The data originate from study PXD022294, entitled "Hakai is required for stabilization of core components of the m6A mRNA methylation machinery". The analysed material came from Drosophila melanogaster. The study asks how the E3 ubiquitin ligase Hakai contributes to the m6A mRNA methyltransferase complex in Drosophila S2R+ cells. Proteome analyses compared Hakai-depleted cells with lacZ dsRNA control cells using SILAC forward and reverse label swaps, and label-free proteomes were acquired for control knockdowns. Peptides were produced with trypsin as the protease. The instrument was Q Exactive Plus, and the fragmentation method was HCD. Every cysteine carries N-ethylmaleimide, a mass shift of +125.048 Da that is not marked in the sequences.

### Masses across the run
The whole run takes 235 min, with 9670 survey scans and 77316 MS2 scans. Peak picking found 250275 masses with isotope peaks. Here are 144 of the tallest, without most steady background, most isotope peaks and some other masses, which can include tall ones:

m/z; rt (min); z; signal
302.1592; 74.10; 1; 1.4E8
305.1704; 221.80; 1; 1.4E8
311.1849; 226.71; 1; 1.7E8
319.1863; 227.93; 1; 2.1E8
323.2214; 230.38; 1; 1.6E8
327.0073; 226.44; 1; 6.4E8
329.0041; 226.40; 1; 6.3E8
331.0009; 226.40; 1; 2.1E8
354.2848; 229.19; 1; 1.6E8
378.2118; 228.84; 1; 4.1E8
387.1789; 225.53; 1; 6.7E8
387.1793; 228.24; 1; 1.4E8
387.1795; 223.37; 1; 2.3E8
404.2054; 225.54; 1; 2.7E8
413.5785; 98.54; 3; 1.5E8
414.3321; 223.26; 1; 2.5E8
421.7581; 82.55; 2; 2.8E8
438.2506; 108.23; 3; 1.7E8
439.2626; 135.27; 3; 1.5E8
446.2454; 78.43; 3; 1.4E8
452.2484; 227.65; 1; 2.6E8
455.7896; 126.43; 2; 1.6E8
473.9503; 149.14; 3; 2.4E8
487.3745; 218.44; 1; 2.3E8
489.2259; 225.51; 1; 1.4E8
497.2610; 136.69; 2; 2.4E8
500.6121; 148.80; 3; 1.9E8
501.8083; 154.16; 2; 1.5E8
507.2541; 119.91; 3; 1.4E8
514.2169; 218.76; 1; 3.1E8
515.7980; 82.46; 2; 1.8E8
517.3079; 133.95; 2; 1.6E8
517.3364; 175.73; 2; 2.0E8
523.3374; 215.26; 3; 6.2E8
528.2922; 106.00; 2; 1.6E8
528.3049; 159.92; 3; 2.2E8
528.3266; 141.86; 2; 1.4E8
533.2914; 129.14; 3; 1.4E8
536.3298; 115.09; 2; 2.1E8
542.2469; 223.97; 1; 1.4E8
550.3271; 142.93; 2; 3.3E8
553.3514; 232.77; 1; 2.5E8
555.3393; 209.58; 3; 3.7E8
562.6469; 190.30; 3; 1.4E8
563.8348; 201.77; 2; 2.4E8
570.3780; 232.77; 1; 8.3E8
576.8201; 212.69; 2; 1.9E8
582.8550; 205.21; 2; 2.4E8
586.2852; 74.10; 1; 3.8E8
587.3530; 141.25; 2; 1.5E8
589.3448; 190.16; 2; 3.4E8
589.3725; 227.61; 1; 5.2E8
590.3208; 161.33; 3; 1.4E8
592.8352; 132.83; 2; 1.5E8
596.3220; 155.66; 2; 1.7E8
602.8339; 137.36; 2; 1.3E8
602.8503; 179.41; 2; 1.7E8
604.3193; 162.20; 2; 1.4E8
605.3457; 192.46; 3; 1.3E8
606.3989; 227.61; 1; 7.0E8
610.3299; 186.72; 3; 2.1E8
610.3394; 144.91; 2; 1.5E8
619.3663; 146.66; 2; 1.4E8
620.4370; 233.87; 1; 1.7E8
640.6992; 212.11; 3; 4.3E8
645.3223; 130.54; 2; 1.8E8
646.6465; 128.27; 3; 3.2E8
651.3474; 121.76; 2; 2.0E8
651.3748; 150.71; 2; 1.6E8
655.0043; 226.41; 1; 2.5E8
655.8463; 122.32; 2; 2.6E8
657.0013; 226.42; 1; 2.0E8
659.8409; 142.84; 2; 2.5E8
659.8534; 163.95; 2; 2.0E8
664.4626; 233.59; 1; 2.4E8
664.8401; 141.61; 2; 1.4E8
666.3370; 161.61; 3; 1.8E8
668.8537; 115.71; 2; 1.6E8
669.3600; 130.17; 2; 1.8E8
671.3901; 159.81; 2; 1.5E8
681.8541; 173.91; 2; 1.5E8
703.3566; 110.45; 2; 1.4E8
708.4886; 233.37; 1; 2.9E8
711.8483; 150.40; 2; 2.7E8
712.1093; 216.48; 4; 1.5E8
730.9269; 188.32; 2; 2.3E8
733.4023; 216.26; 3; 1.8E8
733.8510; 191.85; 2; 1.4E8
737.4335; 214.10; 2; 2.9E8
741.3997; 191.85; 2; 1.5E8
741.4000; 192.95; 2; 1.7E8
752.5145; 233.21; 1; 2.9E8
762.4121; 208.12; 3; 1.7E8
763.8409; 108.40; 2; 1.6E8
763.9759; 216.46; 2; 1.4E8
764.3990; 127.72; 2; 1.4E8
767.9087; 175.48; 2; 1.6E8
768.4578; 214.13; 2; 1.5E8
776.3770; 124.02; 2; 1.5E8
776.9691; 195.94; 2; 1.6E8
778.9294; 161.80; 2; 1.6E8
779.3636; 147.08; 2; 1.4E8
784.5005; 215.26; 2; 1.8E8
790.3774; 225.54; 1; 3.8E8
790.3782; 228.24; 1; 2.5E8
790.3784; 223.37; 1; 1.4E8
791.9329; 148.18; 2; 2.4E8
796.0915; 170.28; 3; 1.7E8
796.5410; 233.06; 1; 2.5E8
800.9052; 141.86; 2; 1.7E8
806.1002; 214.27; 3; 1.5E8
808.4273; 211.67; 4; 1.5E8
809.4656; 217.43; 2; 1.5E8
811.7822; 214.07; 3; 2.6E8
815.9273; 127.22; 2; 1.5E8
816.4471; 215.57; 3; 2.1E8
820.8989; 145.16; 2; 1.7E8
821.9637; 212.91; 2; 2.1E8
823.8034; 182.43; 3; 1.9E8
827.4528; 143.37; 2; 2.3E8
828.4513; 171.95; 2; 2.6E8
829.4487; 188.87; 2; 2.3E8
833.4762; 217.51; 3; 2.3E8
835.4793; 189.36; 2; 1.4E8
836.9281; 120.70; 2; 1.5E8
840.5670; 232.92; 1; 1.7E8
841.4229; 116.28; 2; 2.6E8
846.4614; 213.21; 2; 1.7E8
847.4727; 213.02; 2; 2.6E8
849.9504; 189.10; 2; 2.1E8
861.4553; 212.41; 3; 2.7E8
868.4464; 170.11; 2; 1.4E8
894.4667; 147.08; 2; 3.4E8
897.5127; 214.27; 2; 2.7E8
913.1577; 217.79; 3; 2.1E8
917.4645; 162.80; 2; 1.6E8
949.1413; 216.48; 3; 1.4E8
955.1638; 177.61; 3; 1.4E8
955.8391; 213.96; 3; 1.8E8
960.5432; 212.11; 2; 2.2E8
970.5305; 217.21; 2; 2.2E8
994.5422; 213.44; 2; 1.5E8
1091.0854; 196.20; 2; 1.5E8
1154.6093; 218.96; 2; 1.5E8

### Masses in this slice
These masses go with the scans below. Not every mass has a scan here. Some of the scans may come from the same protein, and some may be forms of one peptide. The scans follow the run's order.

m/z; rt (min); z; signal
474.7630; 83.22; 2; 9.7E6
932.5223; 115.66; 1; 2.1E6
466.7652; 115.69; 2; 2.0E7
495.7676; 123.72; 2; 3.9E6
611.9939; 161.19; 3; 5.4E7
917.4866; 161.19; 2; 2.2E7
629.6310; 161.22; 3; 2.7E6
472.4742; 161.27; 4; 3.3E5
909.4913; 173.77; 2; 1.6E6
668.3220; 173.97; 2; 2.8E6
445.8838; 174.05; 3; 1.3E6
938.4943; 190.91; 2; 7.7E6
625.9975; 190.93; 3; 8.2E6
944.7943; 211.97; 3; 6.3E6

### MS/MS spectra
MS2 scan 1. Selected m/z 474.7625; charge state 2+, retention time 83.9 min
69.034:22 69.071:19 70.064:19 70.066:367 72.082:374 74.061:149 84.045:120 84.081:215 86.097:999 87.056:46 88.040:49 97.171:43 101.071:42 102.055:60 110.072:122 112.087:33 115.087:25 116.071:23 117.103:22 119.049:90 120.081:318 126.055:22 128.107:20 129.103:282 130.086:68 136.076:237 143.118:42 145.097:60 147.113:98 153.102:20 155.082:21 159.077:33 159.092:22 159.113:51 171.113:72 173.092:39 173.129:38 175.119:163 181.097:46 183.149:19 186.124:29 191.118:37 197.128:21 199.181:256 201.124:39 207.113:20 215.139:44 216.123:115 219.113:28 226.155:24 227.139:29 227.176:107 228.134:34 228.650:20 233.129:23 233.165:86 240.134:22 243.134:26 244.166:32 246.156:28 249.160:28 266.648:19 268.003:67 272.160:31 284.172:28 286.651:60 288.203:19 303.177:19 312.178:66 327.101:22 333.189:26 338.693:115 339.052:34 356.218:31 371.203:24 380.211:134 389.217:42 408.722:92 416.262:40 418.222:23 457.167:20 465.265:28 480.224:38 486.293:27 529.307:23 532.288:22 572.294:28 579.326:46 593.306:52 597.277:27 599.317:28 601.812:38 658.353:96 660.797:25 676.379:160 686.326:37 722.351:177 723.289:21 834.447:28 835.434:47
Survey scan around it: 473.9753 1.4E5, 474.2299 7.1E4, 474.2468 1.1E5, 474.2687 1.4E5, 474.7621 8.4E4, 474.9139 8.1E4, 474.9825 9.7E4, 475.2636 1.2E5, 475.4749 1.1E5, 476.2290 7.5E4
Proposed sequence: LLEIM[+15.9949]SAR
Match confidence: near certain, 99%
Fragment annotation: 84.045 = imm. E-H2O, 86.097 = imm. L/I, 102.055 = imm. E, 112.087 = imm. R-NH3, 175.119 = y(1)+, 199.181 = a(2)+, 227.176 = b(2)+, 246.156 = y(2)+, 333.189 = y(3)+, 356.218 = b(3)+, 418.222 = y(7)++, 480.224 = y(4)+, 529.307 = y(5)-CH4SO+, 593.306 = y(5)+, 658.353 = y(6)-CH4SO+, 722.351 = y(6)+, 835.434 = y(7)+
Probable co-eluting peptide: LGTPYLQR, 2+, precursor 474.27. Ions: 171.113 = b(2)+, 272.160 = b(3)+, 303.177 = y(2)+, 416.262 = y(3)+, 579.326 = y(4)+, 676.379 = y(5)+, 834.447 = y(7)+

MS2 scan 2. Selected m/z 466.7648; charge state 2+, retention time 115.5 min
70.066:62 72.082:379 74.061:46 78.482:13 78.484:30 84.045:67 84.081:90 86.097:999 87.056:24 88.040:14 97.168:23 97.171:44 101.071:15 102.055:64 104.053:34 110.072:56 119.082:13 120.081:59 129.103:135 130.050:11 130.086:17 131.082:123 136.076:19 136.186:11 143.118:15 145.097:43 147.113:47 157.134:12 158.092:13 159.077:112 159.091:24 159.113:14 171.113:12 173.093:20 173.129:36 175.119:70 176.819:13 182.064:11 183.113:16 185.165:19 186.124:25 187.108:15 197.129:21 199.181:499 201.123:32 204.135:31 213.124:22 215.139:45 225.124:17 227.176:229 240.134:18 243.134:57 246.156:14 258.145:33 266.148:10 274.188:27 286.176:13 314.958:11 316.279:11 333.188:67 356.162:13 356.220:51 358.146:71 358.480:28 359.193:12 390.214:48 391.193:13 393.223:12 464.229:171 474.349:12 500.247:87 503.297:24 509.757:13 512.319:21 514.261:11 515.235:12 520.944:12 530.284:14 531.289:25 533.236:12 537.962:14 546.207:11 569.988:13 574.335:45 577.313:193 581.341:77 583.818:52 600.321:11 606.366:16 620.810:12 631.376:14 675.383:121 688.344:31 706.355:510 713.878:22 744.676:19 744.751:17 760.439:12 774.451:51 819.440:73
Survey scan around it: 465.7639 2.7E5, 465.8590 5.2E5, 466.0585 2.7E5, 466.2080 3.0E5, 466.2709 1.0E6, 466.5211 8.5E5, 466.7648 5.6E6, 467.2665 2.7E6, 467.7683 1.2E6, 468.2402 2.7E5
Relative to scan 1, the neutral mass is about 16.00 Da lighter. Shared peaks include that scan's b(2)+, b(3)+, y(1)+, y(2)+ and y(3)+. Shifted by that mass: that scan's y(4)+ to 464.229, y(5)+ to 577.313, y(6)+ to 706.355, y(7)+ to 819.440.
Proposed sequence: LLEIMSAR
Match confidence: near certain, 99%
Fragment annotation: 84.045 = imm. E-H2O, 86.097 = imm. L/I, 102.055 = imm. E, 104.053 = imm. M, 131.082 = internal SA-CO, 158.092 = y(1)-NH3+, 159.077 = internal SA, 175.119 = y(1)+, 199.181 = a(2)+, 215.139 = internal LE-CO, 225.124 = internal LE-H2O, 227.176 = b(2)+, 243.134 = internal LE, 246.156 = y(2)+, 333.188 = y(3)+, 356.220 = b(3)+, 464.229 = y(4)+, 577.313 = y(5)+, 688.344 = y(6)-H2O+, 706.355 = y(6)+, 819.440 = y(7)+

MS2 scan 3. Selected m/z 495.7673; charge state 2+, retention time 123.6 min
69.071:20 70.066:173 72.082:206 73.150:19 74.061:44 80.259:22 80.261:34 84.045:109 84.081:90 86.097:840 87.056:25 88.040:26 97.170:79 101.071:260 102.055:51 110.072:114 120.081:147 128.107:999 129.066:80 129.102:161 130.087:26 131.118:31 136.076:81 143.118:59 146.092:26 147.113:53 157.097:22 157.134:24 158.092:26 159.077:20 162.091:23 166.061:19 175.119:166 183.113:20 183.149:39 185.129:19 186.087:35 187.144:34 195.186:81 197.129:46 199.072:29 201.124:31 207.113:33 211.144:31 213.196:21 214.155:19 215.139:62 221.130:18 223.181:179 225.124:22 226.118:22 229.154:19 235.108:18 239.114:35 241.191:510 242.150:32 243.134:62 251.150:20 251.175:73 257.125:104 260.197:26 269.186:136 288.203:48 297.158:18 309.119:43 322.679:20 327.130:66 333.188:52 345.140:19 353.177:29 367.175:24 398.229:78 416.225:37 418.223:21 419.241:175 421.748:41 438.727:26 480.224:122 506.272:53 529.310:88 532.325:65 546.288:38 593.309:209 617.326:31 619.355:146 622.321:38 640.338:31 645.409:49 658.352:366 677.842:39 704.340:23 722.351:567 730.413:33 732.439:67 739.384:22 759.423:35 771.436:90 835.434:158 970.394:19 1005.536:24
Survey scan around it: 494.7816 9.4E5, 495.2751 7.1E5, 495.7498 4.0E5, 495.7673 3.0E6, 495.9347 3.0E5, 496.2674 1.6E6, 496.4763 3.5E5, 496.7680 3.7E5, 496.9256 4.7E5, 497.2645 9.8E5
Relative to scan 1, this peptide measures about 42.01 Da heavier. Recurring here: that scan's y(1)+, y(3)+, y(4)+, y(5)+, y(6)+, y(7)+ and y(7)++. Shifted by that mass: scan 1's b(2)+ to 269.186, b(3)+ to 398.229.
Proposed sequence: [+42.0106]-LLEIM[+15.9949]SAR
Match confidence: likely, 80%
Competing matches: something unlisted, long shot, 20%
Fragment annotation: 84.045 = imm. E-H2O, 86.097 = imm. L/I, 102.055 = imm. E, 128.107 = a(1)+, 158.092 = y(1)-NH3+, 159.077 = internal SA, 175.119 = y(1)+, 215.139 = internal LE-CO, 225.124 = internal LE-H2O, 241.191 = a(2)+, 243.134 = internal LE, 251.175 = b(2)-H2O+, 269.186 = b(2)+, 297.158 = y(5)++, 333.188 = y(3)+, 398.229 = b(3)+, 416.225 = y(4)-CH4SO+, 418.223 = y(7)++, 480.224 = y(4)+, 529.310 = y(5)-CH4SO+, 593.309 = y(5)+, 640.338 = b(5)-H2O+, 658.352 = b(5)+, 704.340 = y(6)-H2O+, 722.351 = y(6)+, 771.436 = y(7)-CH4SO+, 835.434 = y(7)+

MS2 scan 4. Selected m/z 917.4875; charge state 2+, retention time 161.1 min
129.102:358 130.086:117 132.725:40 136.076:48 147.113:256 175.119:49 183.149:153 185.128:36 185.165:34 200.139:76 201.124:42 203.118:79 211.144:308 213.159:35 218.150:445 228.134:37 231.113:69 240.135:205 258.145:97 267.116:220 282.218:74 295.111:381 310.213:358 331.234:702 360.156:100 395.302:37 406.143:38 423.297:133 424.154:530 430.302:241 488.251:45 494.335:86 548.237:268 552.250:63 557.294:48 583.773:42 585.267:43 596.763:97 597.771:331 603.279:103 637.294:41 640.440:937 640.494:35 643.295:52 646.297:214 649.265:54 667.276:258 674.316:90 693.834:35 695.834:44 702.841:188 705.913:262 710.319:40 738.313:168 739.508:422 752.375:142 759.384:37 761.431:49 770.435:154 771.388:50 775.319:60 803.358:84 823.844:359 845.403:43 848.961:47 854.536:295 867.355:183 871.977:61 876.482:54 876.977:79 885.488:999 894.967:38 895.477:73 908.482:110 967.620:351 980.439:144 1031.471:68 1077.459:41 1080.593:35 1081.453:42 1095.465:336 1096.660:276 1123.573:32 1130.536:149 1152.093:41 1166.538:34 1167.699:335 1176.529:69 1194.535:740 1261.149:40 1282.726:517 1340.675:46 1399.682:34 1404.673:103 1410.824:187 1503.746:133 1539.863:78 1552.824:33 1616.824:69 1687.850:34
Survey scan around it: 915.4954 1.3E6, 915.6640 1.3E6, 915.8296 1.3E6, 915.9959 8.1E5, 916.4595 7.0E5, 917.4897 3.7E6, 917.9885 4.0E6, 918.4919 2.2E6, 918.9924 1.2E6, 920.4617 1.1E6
Proposed sequence: M[+15.9949]FEKDAEIDVPLVLAK
Match confidence: near certain, 99%
Fragment annotation: 129.102 = y(1)-H2O+, 130.086 = y(1)-NH3+, 147.113 = y(1)+, 183.149 = internal PL-CO, 185.128 = internal LA, 185.165 = internal LV-CO, 200.139 = y(2)-H2O+, 201.124 = y(2)-NH3+, 211.144 = internal PL, 213.159 = internal LV, 218.150 = y(2)+, 231.113 = b(2)-CH4SO+, 240.135 = internal EK-H2O, 258.145 = internal EK, 267.116 = a(2)+, 295.111 = b(2)+, 310.213 = internal VPL, 331.234 = y(3)+, 360.156 = b(3)-CH4SO+, 406.143 = b(3)-H2O+, 423.297 = internal PLVL, 424.154 = b(3)+, 430.302 = y(4)+, 488.251 = b(4)-CH4SO+, 494.335 = internal PLVLA, 548.237 = b(9)++, 552.250 = b(4)+, 597.771 = b(10)++, 603.279 = b(5)-CH4SO+, 637.294 = b(11)-H2O++, 640.440 = y(6)+, 646.297 = b(11)++, 649.265 = b(5)-H2O+, 667.276 = b(5)+, 674.316 = b(6)-CH4SO+, 693.834 = b(12)-H2O++, 702.841 = b(12)++, 705.913 = y(13)++, 710.319 = a(6)+, 738.313 = b(6)+, 739.508 = y(7)+, 752.375 = b(13)++, 761.431 = y(14)-H2O++, 770.435 = y(14)++, 803.358 = b(7)-CH4SO+, 854.536 = y(8)+, 867.355 = b(7)+, 885.488 = prec-CH4SO++, 908.482 = prec-H2O++, 967.620 = y(9)+, 980.439 = b(8)+, 1031.471 = b(9)-CH4SO+, 1077.459 = b(9)-H2O+, 1095.465 = b(9)+, 1096.660 = y(10)+, 1130.536 = b(10)-CH4SO+, 1166.538 = a(10)+, 1167.699 = y(11)+, 1176.529 = b(10)-H2O+, 1194.535 = b(10)+, 1282.726 = y(12)+, 1340.675 = b(12)-CH4SO+, 1404.673 = b(12)+, 1410.824 = y(13)+, 1503.746 = b(13)+, 1539.863 = y(14)+, 1552.824 = b(14)-CH4SO+, 1616.824 = b(14)+, 1687.850 = b(15)+

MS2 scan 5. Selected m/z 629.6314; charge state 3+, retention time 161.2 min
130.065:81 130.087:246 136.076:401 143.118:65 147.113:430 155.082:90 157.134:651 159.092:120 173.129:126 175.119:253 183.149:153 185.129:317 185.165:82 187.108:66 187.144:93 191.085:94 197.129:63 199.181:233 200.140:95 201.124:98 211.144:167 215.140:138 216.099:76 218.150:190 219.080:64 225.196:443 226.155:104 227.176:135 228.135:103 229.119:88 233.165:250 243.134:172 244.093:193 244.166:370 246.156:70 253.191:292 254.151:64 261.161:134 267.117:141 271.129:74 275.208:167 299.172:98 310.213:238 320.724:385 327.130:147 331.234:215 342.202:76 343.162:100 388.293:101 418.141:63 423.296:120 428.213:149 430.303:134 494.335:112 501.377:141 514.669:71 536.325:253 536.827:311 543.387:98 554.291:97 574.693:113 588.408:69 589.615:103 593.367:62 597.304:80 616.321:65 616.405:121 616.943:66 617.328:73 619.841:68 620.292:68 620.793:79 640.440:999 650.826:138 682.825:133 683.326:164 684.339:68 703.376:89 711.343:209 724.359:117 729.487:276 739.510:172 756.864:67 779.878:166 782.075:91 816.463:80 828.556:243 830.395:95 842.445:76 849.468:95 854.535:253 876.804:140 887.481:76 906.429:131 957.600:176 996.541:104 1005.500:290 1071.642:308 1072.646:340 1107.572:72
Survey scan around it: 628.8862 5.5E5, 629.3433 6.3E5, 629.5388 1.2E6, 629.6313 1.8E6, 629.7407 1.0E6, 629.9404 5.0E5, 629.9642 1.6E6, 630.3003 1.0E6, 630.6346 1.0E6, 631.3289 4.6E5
Relative to scan 4, this peptide measures about 52.91 Da heavier. Shared peaks include that scan's y(1)+, y(2)+, y(3)+, y(4)+, y(6)+, y(7)+ and y(8)+. Shifted by that mass, divided by the ion's charge: that scan's b(9)++ to 574.693.
Proposed sequence: M[+15.9949]FEKDAEIDVPLVLAK with an iron(III) ion in place of three protons (+52.911 Da) (unlocalised)
Match confidence: very likely, 90%
Fragment annotation: 130.087 = y(1)-NH3+, 147.113 = y(1)+, 200.140 = y(2)-H2O+, 201.124 = y(2)-NH3+, 218.150 = y(2)+, 267.117 = a(2)+, 310.213 = internal VPL, 320.724 = y(6)++, 331.234 = y(3)+, 423.296 = internal PLVL, 430.303 = y(4)+, 494.335 = internal PLVLA, 543.387 = y(5)+, 574.693 = b(9)++, 640.440 = y(6)+, 739.510 = y(7)+, 854.535 = y(8)+

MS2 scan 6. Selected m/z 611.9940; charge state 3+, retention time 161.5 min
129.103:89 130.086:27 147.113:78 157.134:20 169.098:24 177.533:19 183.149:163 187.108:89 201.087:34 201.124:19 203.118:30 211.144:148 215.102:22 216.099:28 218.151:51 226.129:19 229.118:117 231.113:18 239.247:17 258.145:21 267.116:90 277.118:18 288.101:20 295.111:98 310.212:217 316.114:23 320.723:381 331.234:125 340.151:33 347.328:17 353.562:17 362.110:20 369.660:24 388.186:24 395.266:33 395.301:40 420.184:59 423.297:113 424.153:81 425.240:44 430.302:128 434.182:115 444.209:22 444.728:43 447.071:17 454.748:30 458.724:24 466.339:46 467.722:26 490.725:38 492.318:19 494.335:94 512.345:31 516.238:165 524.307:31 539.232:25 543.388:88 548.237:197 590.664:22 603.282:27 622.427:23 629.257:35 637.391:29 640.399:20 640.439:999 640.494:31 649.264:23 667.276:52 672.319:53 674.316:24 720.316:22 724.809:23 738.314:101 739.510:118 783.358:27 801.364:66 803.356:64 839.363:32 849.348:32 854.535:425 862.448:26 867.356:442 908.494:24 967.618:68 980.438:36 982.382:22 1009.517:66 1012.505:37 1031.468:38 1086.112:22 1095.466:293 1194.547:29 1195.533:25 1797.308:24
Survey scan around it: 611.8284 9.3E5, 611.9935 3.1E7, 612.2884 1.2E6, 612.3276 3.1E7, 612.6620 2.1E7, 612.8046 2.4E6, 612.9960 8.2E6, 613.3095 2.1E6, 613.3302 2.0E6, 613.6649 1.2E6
Same neutral mass as scan 4, at another charge and at about the same time. Recurring here: that scan's y(1)+, y(2)+, y(3)+, y(4)+, y(6)+, y(7)+, y(8)+ and y(9)+.
Proposed sequence: M[+15.9949]FEKDAEIDVPLVLAK
Match confidence: near certain, 99%
Fragment annotation: 129.103 = y(1)-H2O+, 130.086 = y(1)-NH3+, 147.113 = y(1)+, 183.149 = internal PL-CO, 187.108 = internal DV-CO, 201.087 = internal AE, 201.124 = y(2)-NH3+, 211.144 = internal PL, 215.102 = internal DV, 218.151 = y(2)+, 229.118 = internal ID, 231.113 = b(2)-CH4SO+, 258.145 = internal EK, 267.116 = a(2)+, 277.118 = internal FE, 295.111 = b(2)+, 310.212 = internal VPL, 316.114 = internal DAE, 320.723 = y(6)++, 331.234 = y(3)+, 369.660 = b(6)++, 423.297 = internal PLVL, 424.153 = b(3)+, 425.240 = internal IDVP, 430.302 = y(4)+, 434.182 = b(7)++, 444.209 = internal EKDA, 490.725 = b(8)++, 494.335 = internal PLVLA, 539.232 = b(9)-H2O++, 543.388 = y(5)+, 548.237 = b(9)++, 590.664 = prec-CH4SO+++, 603.282 = b(5)-CH4SO+, 640.439 = y(6)+, 649.264 = b(5)-H2O+, 667.276 = b(5)+, 674.316 = b(6)-CH4SO+, 738.314 = b(6)+, 739.510 = y(7)+, 803.356 = b(7)-CH4SO+, 839.363 = a(7)+, 849.348 = b(7)-H2O+, 854.535 = y(8)+, 867.356 = b(7)+, 967.618 = y(9)+, 980.438 = b(8)+, 1031.468 = b(9)-CH4SO+, 1095.466 = b(9)+

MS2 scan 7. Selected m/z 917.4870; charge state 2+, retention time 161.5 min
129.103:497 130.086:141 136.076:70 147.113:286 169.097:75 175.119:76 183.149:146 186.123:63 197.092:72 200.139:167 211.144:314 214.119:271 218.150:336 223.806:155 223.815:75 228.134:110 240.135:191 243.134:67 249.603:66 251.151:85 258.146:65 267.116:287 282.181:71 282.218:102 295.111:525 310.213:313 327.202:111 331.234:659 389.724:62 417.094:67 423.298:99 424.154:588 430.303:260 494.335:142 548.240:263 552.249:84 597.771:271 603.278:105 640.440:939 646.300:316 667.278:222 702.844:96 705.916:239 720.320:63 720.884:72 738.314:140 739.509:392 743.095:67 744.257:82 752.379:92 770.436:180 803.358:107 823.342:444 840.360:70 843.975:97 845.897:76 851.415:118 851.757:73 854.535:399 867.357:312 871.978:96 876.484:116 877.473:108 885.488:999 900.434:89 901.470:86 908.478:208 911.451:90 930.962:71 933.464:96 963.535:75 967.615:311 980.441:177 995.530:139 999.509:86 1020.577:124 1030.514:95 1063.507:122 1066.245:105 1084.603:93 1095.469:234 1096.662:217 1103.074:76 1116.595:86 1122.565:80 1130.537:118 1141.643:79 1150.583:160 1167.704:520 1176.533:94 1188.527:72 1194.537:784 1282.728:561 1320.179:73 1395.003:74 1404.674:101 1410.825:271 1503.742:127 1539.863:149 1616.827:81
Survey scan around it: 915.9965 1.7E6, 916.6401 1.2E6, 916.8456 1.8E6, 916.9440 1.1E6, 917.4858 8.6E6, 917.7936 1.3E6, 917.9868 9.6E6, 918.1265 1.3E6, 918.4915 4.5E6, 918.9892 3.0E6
The same neutral mass as scan 6, at another charge and at about the same time. The peaks in common include scan 6's y(1)+, y(2)+, y(3)+, y(4)+, y(6)+, y(7)+, y(8)+ and y(9)+.
Proposed sequence: M[+15.9949]FEKDAEIDVPLVLAK
Match confidence: near certain, 99%
Fragment annotation: 129.103 = y(1)-H2O+, 130.086 = y(1)-NH3+, 147.113 = y(1)+, 183.149 = internal PL-CO, 200.139 = y(2)-H2O+, 211.144 = internal PL, 218.150 = y(2)+, 240.135 = internal EK-H2O, 243.134 = internal EI, 258.146 = internal EK, 267.116 = a(2)+, 295.111 = b(2)+, 310.213 = internal VPL, 331.234 = y(3)+, 423.298 = internal PLVL, 424.154 = b(3)+, 430.303 = y(4)+, 494.335 = internal PLVLA, 548.240 = b(9)++, 552.249 = b(4)+, 597.771 = b(10)++, 603.278 = b(5)-CH4SO+, 640.440 = y(6)+, 646.300 = b(11)++, 667.278 = b(5)+, 702.844 = b(12)++, 705.916 = y(13)++, 738.314 = b(6)+, 739.509 = y(7)+, 752.379 = b(13)++, 770.436 = y(14)++, 803.358 = b(7)-CH4SO+, 843.975 = y(15)++, 854.535 = y(8)+, 867.357 = b(7)+, 885.488 = prec-CH4SO++, 908.478 = prec-H2O++, 967.615 = y(9)+, 980.441 = b(8)+, 1095.469 = b(9)+, 1096.662 = y(10)+, 1130.537 = b(10)-CH4SO+, 1167.704 = y(11)+, 1176.533 = b(10)-H2O+, 1194.537 = b(10)+, 1282.728 = y(12)+, 1404.674 = b(12)+, 1410.825 = y(13)+, 1503.742 = b(13)+, 1539.863 = y(14)+, 1616.827 = b(14)+

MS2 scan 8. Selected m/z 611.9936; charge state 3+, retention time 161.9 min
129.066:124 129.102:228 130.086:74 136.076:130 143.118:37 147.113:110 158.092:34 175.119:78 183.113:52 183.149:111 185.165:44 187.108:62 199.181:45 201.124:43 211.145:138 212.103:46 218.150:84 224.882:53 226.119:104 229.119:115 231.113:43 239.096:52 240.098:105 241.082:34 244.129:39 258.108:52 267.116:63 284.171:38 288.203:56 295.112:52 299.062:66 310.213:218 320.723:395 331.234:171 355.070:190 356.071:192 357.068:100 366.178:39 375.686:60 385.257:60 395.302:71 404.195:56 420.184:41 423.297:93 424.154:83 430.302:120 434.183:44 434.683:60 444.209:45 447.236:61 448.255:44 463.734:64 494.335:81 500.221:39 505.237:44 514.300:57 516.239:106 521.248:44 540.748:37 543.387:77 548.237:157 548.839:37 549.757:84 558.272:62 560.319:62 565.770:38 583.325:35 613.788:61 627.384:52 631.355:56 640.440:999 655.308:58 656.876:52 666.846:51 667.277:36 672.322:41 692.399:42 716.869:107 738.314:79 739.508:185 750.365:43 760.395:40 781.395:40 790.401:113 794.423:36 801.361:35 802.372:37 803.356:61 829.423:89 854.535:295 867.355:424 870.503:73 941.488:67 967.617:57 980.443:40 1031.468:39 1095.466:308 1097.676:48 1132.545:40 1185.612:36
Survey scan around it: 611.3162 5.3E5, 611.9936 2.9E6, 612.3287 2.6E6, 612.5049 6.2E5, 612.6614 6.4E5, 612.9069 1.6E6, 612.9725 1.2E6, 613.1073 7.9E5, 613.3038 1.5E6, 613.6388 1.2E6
The same neutral mass as scan 7, at another charge and at about the same time. Shared peaks include that scan's y(1)+, y(2)+, y(3)+, y(4)+, y(6)+, y(7)+, y(8)+ and y(9)+.
Proposed sequence: M[+15.9949]FEKDAEIDVPLVLAK
Match confidence: near certain, 99%
Fragment annotation: 129.102 = y(1)-H2O+, 130.086 = y(1)-NH3+, 147.113 = y(1)+, 183.149 = internal PL-CO, 201.124 = y(2)-NH3+, 211.145 = internal PL, 218.150 = y(2)+, 229.119 = internal ID, 231.113 = b(2)-CH4SO+, 244.129 = internal KD, 267.116 = a(2)+, 295.112 = b(2)+, 310.213 = internal VPL, 320.723 = y(6)++, 331.234 = y(3)+, 423.297 = internal PLVL, 424.154 = b(3)+, 430.302 = y(4)+, 434.183 = b(7)++, 444.209 = internal EKDA, 494.335 = internal PLVLA, 543.387 = y(5)+, 548.237 = b(9)++, 548.839 = y(10)++, 640.440 = y(6)+, 667.277 = b(5)+, 738.314 = b(6)+, 739.508 = y(7)+, 803.356 = b(7)-CH4SO+, 854.535 = y(8)+, 867.355 = b(7)+, 967.617 = y(9)+, 980.443 = b(8)+, 1031.468 = b(9)-CH4SO+, 1095.466 = b(9)+
Probable co-eluting peptide: EQFTFDKFYALYHK, 3+, precursor 612.97. Ions: 258.108 = b(2)+, 284.171 = y(2)+, 447.236 = y(3)+, 560.319 = y(4)+, 631.355 = y(5)+, 794.423 = y(6)+, 941.488 = y(7)+

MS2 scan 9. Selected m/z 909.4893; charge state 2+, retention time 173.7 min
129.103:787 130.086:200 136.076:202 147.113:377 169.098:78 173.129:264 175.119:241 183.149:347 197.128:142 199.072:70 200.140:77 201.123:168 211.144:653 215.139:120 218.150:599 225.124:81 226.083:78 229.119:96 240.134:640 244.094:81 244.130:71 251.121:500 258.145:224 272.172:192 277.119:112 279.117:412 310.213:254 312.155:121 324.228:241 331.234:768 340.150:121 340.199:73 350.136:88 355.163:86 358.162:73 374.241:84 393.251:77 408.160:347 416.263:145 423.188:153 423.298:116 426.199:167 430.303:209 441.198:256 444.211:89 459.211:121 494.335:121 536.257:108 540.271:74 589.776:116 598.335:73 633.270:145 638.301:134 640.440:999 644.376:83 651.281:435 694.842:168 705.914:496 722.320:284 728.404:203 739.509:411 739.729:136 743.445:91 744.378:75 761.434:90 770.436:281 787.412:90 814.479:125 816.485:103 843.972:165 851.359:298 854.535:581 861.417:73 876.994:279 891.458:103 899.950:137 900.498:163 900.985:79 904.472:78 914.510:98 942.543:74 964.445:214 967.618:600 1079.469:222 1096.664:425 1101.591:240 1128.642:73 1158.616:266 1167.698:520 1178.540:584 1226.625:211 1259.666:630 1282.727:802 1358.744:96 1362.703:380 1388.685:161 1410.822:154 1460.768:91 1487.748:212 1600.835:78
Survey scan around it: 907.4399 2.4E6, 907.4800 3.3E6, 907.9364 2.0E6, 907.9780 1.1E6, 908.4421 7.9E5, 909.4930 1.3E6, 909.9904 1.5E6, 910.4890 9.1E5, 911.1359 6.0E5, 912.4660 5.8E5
Against scan 8, the neutral mass is about 15.99 Da lighter. Recurring here: scan 8's y(1)+, y(2)+, y(3)+, y(4)+, y(6)+, y(7)+, y(8)+ and y(9)+. Moved by the same mass: scan 8's b(2)+ to 279.117, b(3)+ to 408.160, b(5)+ to 651.281, b(6)+ to 722.320, b(7)+ to 851.359.
Proposed sequence: MFEKDAEIDVPLVLAK
Match confidence: near certain, 99%
Fragment annotation: 129.103 = y(1)-H2O+, 130.086 = y(1)-NH3+, 147.113 = y(1)+, 183.149 = internal PL-CO, 197.128 = internal VP, 200.140 = y(2)-H2O+, 201.123 = y(2)-NH3+, 211.144 = internal PL, 218.150 = y(2)+, 229.119 = internal ID, 240.134 = internal EK-H2O, 244.130 = internal KD, 251.121 = a(2)+, 258.145 = internal EK, 277.119 = internal FE, 279.117 = b(2)+, 310.213 = internal VPL, 312.155 = internal DVP, 331.234 = y(3)+, 340.150 = internal EID-H2O, 358.162 = internal EID, 408.160 = b(3)+, 423.298 = internal PLVL, 430.303 = y(4)+, 444.211 = internal EKDA, 494.335 = internal PLVLA, 536.257 = b(4)+, 589.776 = b(10)++, 633.270 = b(5)-H2O+, 638.301 = b(11)++, 640.440 = y(6)+, 651.281 = b(5)+, 694.842 = b(12)++, 705.914 = y(13)++, 722.320 = b(6)+, 739.509 = y(7)+, 744.378 = b(13)++, 761.434 = y(14)-H2O++, 770.436 = y(14)++, 843.972 = y(15)++, 851.359 = b(7)+, 854.535 = y(8)+, 900.985 = prec-NH3++, 964.445 = b(8)+, 967.618 = y(9)+, 1079.469 = b(9)+, 1096.664 = y(10)+, 1167.698 = y(11)+, 1178.540 = b(10)+, 1282.727 = y(12)+, 1388.685 = b(12)+, 1410.822 = y(13)+, 1487.748 = b(13)+, 1600.835 = b(14)+

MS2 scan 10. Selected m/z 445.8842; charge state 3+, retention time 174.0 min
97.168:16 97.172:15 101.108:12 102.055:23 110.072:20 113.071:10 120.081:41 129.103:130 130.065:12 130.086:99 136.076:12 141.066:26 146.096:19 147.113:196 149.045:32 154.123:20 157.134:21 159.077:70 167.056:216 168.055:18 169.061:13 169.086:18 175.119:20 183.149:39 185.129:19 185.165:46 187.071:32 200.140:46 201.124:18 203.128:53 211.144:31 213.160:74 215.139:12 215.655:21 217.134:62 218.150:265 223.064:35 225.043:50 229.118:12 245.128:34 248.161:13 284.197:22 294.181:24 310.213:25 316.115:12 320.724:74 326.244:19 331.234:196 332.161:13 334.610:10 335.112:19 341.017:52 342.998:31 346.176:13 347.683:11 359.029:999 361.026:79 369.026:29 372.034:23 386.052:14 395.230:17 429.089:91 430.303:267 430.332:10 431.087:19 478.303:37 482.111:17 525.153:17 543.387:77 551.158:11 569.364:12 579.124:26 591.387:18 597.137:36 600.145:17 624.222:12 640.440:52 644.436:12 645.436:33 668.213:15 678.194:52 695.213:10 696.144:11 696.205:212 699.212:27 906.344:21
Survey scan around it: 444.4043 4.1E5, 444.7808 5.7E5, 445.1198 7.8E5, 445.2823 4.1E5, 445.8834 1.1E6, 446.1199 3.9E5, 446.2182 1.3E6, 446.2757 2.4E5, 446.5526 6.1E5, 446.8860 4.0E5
Relative to scan 9, the neutral mass is about 482.33 Da lighter. The peaks in common include scan 9's y(1)+, y(2)+, y(3)+, y(4)+ and y(6)+. Moved by the same mass: scan 9's b(7)+ to 369.026 (b(3)+ here), b(8)+ to 482.111 (b(4)+ here), b(9)+ to 597.137 (b(5)+ here), b(10)+ to 696.205 (b(6)+ here), b(12)+ to 906.344 (b(8)+ here).
Proposed sequence: DAEIDVPLVLAK and an iron(III) ion in place of three protons (+52.911 Da), position not fixed by the fragments
Match confidence: very likely, 90%
Fragment annotation: 101.108 = imm. K, 129.103 = y(1)-H2O+, 130.086 = y(1)-NH3+, 147.113 = y(1)+, 159.077 = a(2)+, 169.061 = b(2)-H2O+, 187.071 = b(2)+, 200.140 = y(2)-H2O+, 201.124 = y(2)-NH3+, 215.655 = y(4)++, 218.150 = y(2)+, 284.197 = internal VLA, 310.213 = internal VPL, 320.724 = y(6)++, 326.244 = internal LVL, 331.234 = y(3)+, 369.026 = b(3)+, 430.303 = y(4)+, 482.111 = b(4)+, 543.387 = y(5)+, 579.124 = b(5)-H2O+, 597.137 = b(5)+, 640.440 = y(6)+, 668.213 = a(6)+, 678.194 = b(6)-H2O+, 696.205 = b(6)+, 906.344 = b(8)+

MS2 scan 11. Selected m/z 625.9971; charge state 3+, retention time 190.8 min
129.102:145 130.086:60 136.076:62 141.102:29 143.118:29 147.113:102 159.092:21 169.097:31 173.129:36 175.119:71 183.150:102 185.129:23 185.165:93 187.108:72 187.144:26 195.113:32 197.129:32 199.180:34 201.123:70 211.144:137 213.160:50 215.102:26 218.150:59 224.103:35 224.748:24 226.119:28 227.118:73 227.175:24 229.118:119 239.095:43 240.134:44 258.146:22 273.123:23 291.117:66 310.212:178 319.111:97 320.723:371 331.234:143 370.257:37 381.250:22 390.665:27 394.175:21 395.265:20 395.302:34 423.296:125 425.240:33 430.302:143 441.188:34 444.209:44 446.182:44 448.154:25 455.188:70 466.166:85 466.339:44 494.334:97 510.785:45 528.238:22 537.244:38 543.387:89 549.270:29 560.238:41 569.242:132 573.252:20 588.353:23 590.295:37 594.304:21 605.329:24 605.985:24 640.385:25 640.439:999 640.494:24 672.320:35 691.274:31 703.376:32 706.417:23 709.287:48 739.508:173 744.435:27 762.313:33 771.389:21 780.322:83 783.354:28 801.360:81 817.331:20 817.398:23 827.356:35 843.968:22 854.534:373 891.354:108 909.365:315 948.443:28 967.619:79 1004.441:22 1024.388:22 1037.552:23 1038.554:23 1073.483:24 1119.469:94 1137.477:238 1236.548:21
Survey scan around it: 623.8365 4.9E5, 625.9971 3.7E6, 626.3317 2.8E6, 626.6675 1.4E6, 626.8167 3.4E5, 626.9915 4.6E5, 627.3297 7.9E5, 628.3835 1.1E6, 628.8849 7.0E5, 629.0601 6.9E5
Compared with scan 4, the neutral mass is about 42.01 Da heavier. Shared peaks include that scan's y(1)+, y(2)+, y(3)+, y(4)+, y(6)+, y(7)+, y(8)+ and y(9)+. Moved by the same mass: that scan's b(3)+ to 466.166, b(5)+ to 709.287, b(6)+ to 780.322, b(7)+ to 909.365, b(9)+ to 1137.477.
Proposed sequence: [+42.0106]-M[+15.9949]FEKDAEIDVPLVLAK
Match confidence: very likely, 90%
Fragment annotation: 129.102 = y(1)-H2O+, 130.086 = y(1)-NH3+, 147.113 = y(1)+, 183.150 = internal PL-CO, 185.129 = internal LA, 185.165 = internal LV-CO, 187.108 = internal DV-CO, 197.129 = internal VP, 201.123 = y(2)-NH3+, 211.144 = internal PL, 213.160 = internal LV, 215.102 = internal DV, 218.150 = y(2)+, 229.118 = internal ID, 240.134 = internal EK-H2O, 258.146 = internal EK, 273.123 = b(2)-CH4SO+, 310.212 = internal VPL, 319.111 = b(2)-H2O+, 320.723 = y(6)++, 331.234 = y(3)+, 370.257 = y(7)++, 390.665 = b(6)++, 423.296 = internal PLVL, 425.240 = internal IDVP, 430.302 = y(4)+, 444.209 = internal EKDA, 446.182 = b(7)-H2O++, 448.154 = b(3)-H2O+, 455.188 = b(7)++, 466.166 = b(3)+, 494.334 = internal PLVLA, 543.387 = y(5)+, 560.238 = b(9)-H2O++, 569.242 = b(9)++, 640.439 = y(6)+, 691.274 = b(5)-H2O+, 709.287 = b(5)+, 739.508 = y(7)+, 762.313 = b(6)-H2O+, 780.322 = b(6)+, 843.968 = y(15)++, 854.534 = y(8)+, 891.354 = b(7)-H2O+, 909.365 = b(7)+, 967.619 = y(9)+, 1004.441 = b(8)-H2O+, 1073.483 = b(9)-CH4SO+, 1119.469 = b(9)-H2O+, 1137.477 = b(9)+, 1236.548 = b(10)+

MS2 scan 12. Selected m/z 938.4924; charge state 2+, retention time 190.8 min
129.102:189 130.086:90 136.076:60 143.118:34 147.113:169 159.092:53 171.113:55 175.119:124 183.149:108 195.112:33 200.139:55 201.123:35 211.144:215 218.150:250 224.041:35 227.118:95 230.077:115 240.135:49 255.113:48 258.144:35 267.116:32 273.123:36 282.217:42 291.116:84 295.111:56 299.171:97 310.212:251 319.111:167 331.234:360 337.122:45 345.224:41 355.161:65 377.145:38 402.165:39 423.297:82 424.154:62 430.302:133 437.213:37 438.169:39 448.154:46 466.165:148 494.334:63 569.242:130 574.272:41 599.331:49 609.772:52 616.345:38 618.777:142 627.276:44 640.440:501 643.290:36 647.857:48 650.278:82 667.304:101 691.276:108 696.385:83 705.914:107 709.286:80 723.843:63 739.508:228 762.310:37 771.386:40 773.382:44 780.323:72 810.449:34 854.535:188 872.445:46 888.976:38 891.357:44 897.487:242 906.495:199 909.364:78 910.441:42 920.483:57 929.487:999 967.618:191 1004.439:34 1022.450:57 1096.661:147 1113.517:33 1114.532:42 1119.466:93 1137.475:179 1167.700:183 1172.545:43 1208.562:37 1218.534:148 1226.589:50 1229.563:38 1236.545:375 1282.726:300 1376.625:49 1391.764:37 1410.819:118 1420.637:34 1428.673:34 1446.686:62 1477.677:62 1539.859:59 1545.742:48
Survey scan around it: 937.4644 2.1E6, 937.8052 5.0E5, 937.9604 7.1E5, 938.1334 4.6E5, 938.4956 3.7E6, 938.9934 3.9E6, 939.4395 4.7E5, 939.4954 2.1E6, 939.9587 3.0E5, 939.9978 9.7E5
Proposed sequence: [+42.0106]-M[+15.9949]FEKDAEIDVPLVLAK
Match confidence: long shot, 35%
Competing matches: something unlisted, likely, 65%
Fragment annotation: 129.102 = y(1)-H2O+, 130.086 = y(1)-NH3+, 147.113 = y(1)+, 183.149 = internal PL-CO, 200.139 = y(2)-H2O+, 201.123 = y(2)-NH3+, 211.144 = internal PL, 218.150 = y(2)+, 240.135 = internal EK-H2O, 258.144 = internal EK, 273.123 = b(2)-CH4SO+, 310.212 = internal VPL, 319.111 = b(2)-H2O+, 331.234 = y(3)+, 337.122 = b(2)+, 402.165 = b(3)-CH4SO+, 423.297 = internal PLVL, 430.302 = y(4)+, 438.169 = a(3)+, 448.154 = b(3)-H2O+, 466.165 = b(3)+, 494.334 = internal PLVLA, 569.242 = b(9)++, 609.772 = b(10)-H2O++, 618.777 = b(10)++, 640.440 = y(6)+, 667.304 = b(11)++, 691.276 = b(5)-H2O+, 705.914 = y(13)++, 709.286 = b(5)+, 723.843 = b(12)++, 739.508 = y(7)+, 762.310 = b(6)-H2O+, 773.382 = b(13)++, 780.323 = b(6)+, 854.535 = y(8)+, 891.357 = b(7)-H2O+, 906.495 = prec-CH4SO++, 909.364 = b(7)+, 929.487 = prec-H2O++, 967.618 = y(9)+, 1004.439 = b(8)-H2O+, 1022.450 = b(8)+, 1096.661 = y(10)+, 1119.466 = b(9)-H2O+, 1137.475 = b(9)+, 1167.700 = y(11)+, 1172.545 = b(10)-CH4SO+, 1218.534 = b(10)-H2O+, 1236.545 = b(10)+, 1282.726 = y(12)+, 1410.819 = y(13)+, 1428.673 = b(12)-H2O+, 1446.686 = b(12)+, 1539.859 = y(14)+, 1545.742 = b(13)+

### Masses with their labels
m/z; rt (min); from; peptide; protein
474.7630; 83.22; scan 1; LLEIM[+15.9949]SAR; eIF3c
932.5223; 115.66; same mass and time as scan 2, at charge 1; LLEIMSAR; eIF3c
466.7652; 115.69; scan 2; LLEIMSAR; eIF3c
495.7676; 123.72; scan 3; [+42.0106]-LLEIM[+15.9949]SAR (uncertain); eIF3c, if the peptide is right
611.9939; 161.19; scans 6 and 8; M[+15.9949]FEKDAEIDVPLVLAK; eIF3c
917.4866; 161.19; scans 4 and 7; M[+15.9949]FEKDAEIDVPLVLAK; eIF3c
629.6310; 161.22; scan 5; M[+15.9949]FEKDAEIDVPLVLAK with an iron(III) ion in place of three protons (+52.911 Da); the site is not settled; eIF3c
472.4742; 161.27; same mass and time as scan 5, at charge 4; M[+15.9949]FEKDAEIDVPLVLAK and an iron(III) ion in place of three protons (+52.911 Da), position not fixed by the fragments; eIF3c
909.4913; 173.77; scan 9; MFEKDAEIDVPLVLAK; eIF3c
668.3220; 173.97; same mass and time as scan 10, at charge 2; DAEIDVPLVLAK plus an iron(III) ion in place of three protons (+52.911 Da), site not determined; eIF3c
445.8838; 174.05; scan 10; DAEIDVPLVLAK, carrying an iron(III) ion in place of three protons (+52.911 Da) at an undetermined site; eIF3c
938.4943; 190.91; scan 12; [+42.0106]-M[+15.9949]FEKDAEIDVPLVLAK (only a guess); eIF3c, if the peptide is right
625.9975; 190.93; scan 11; [+42.0106]-M[+15.9949]FEKDAEIDVPLVLAK; eIF3c
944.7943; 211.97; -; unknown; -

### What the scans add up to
- Scans 1, 2, 4, 5, 6, 7, 8, 9, 10 and 11: 3 peptides of Eukaryotic translation initiation factor 3 subunit C (eIF3c, A1ZAX1). These scans cover residues 296-319 of its 910 residues. Scans 3 and 12 may belong here too.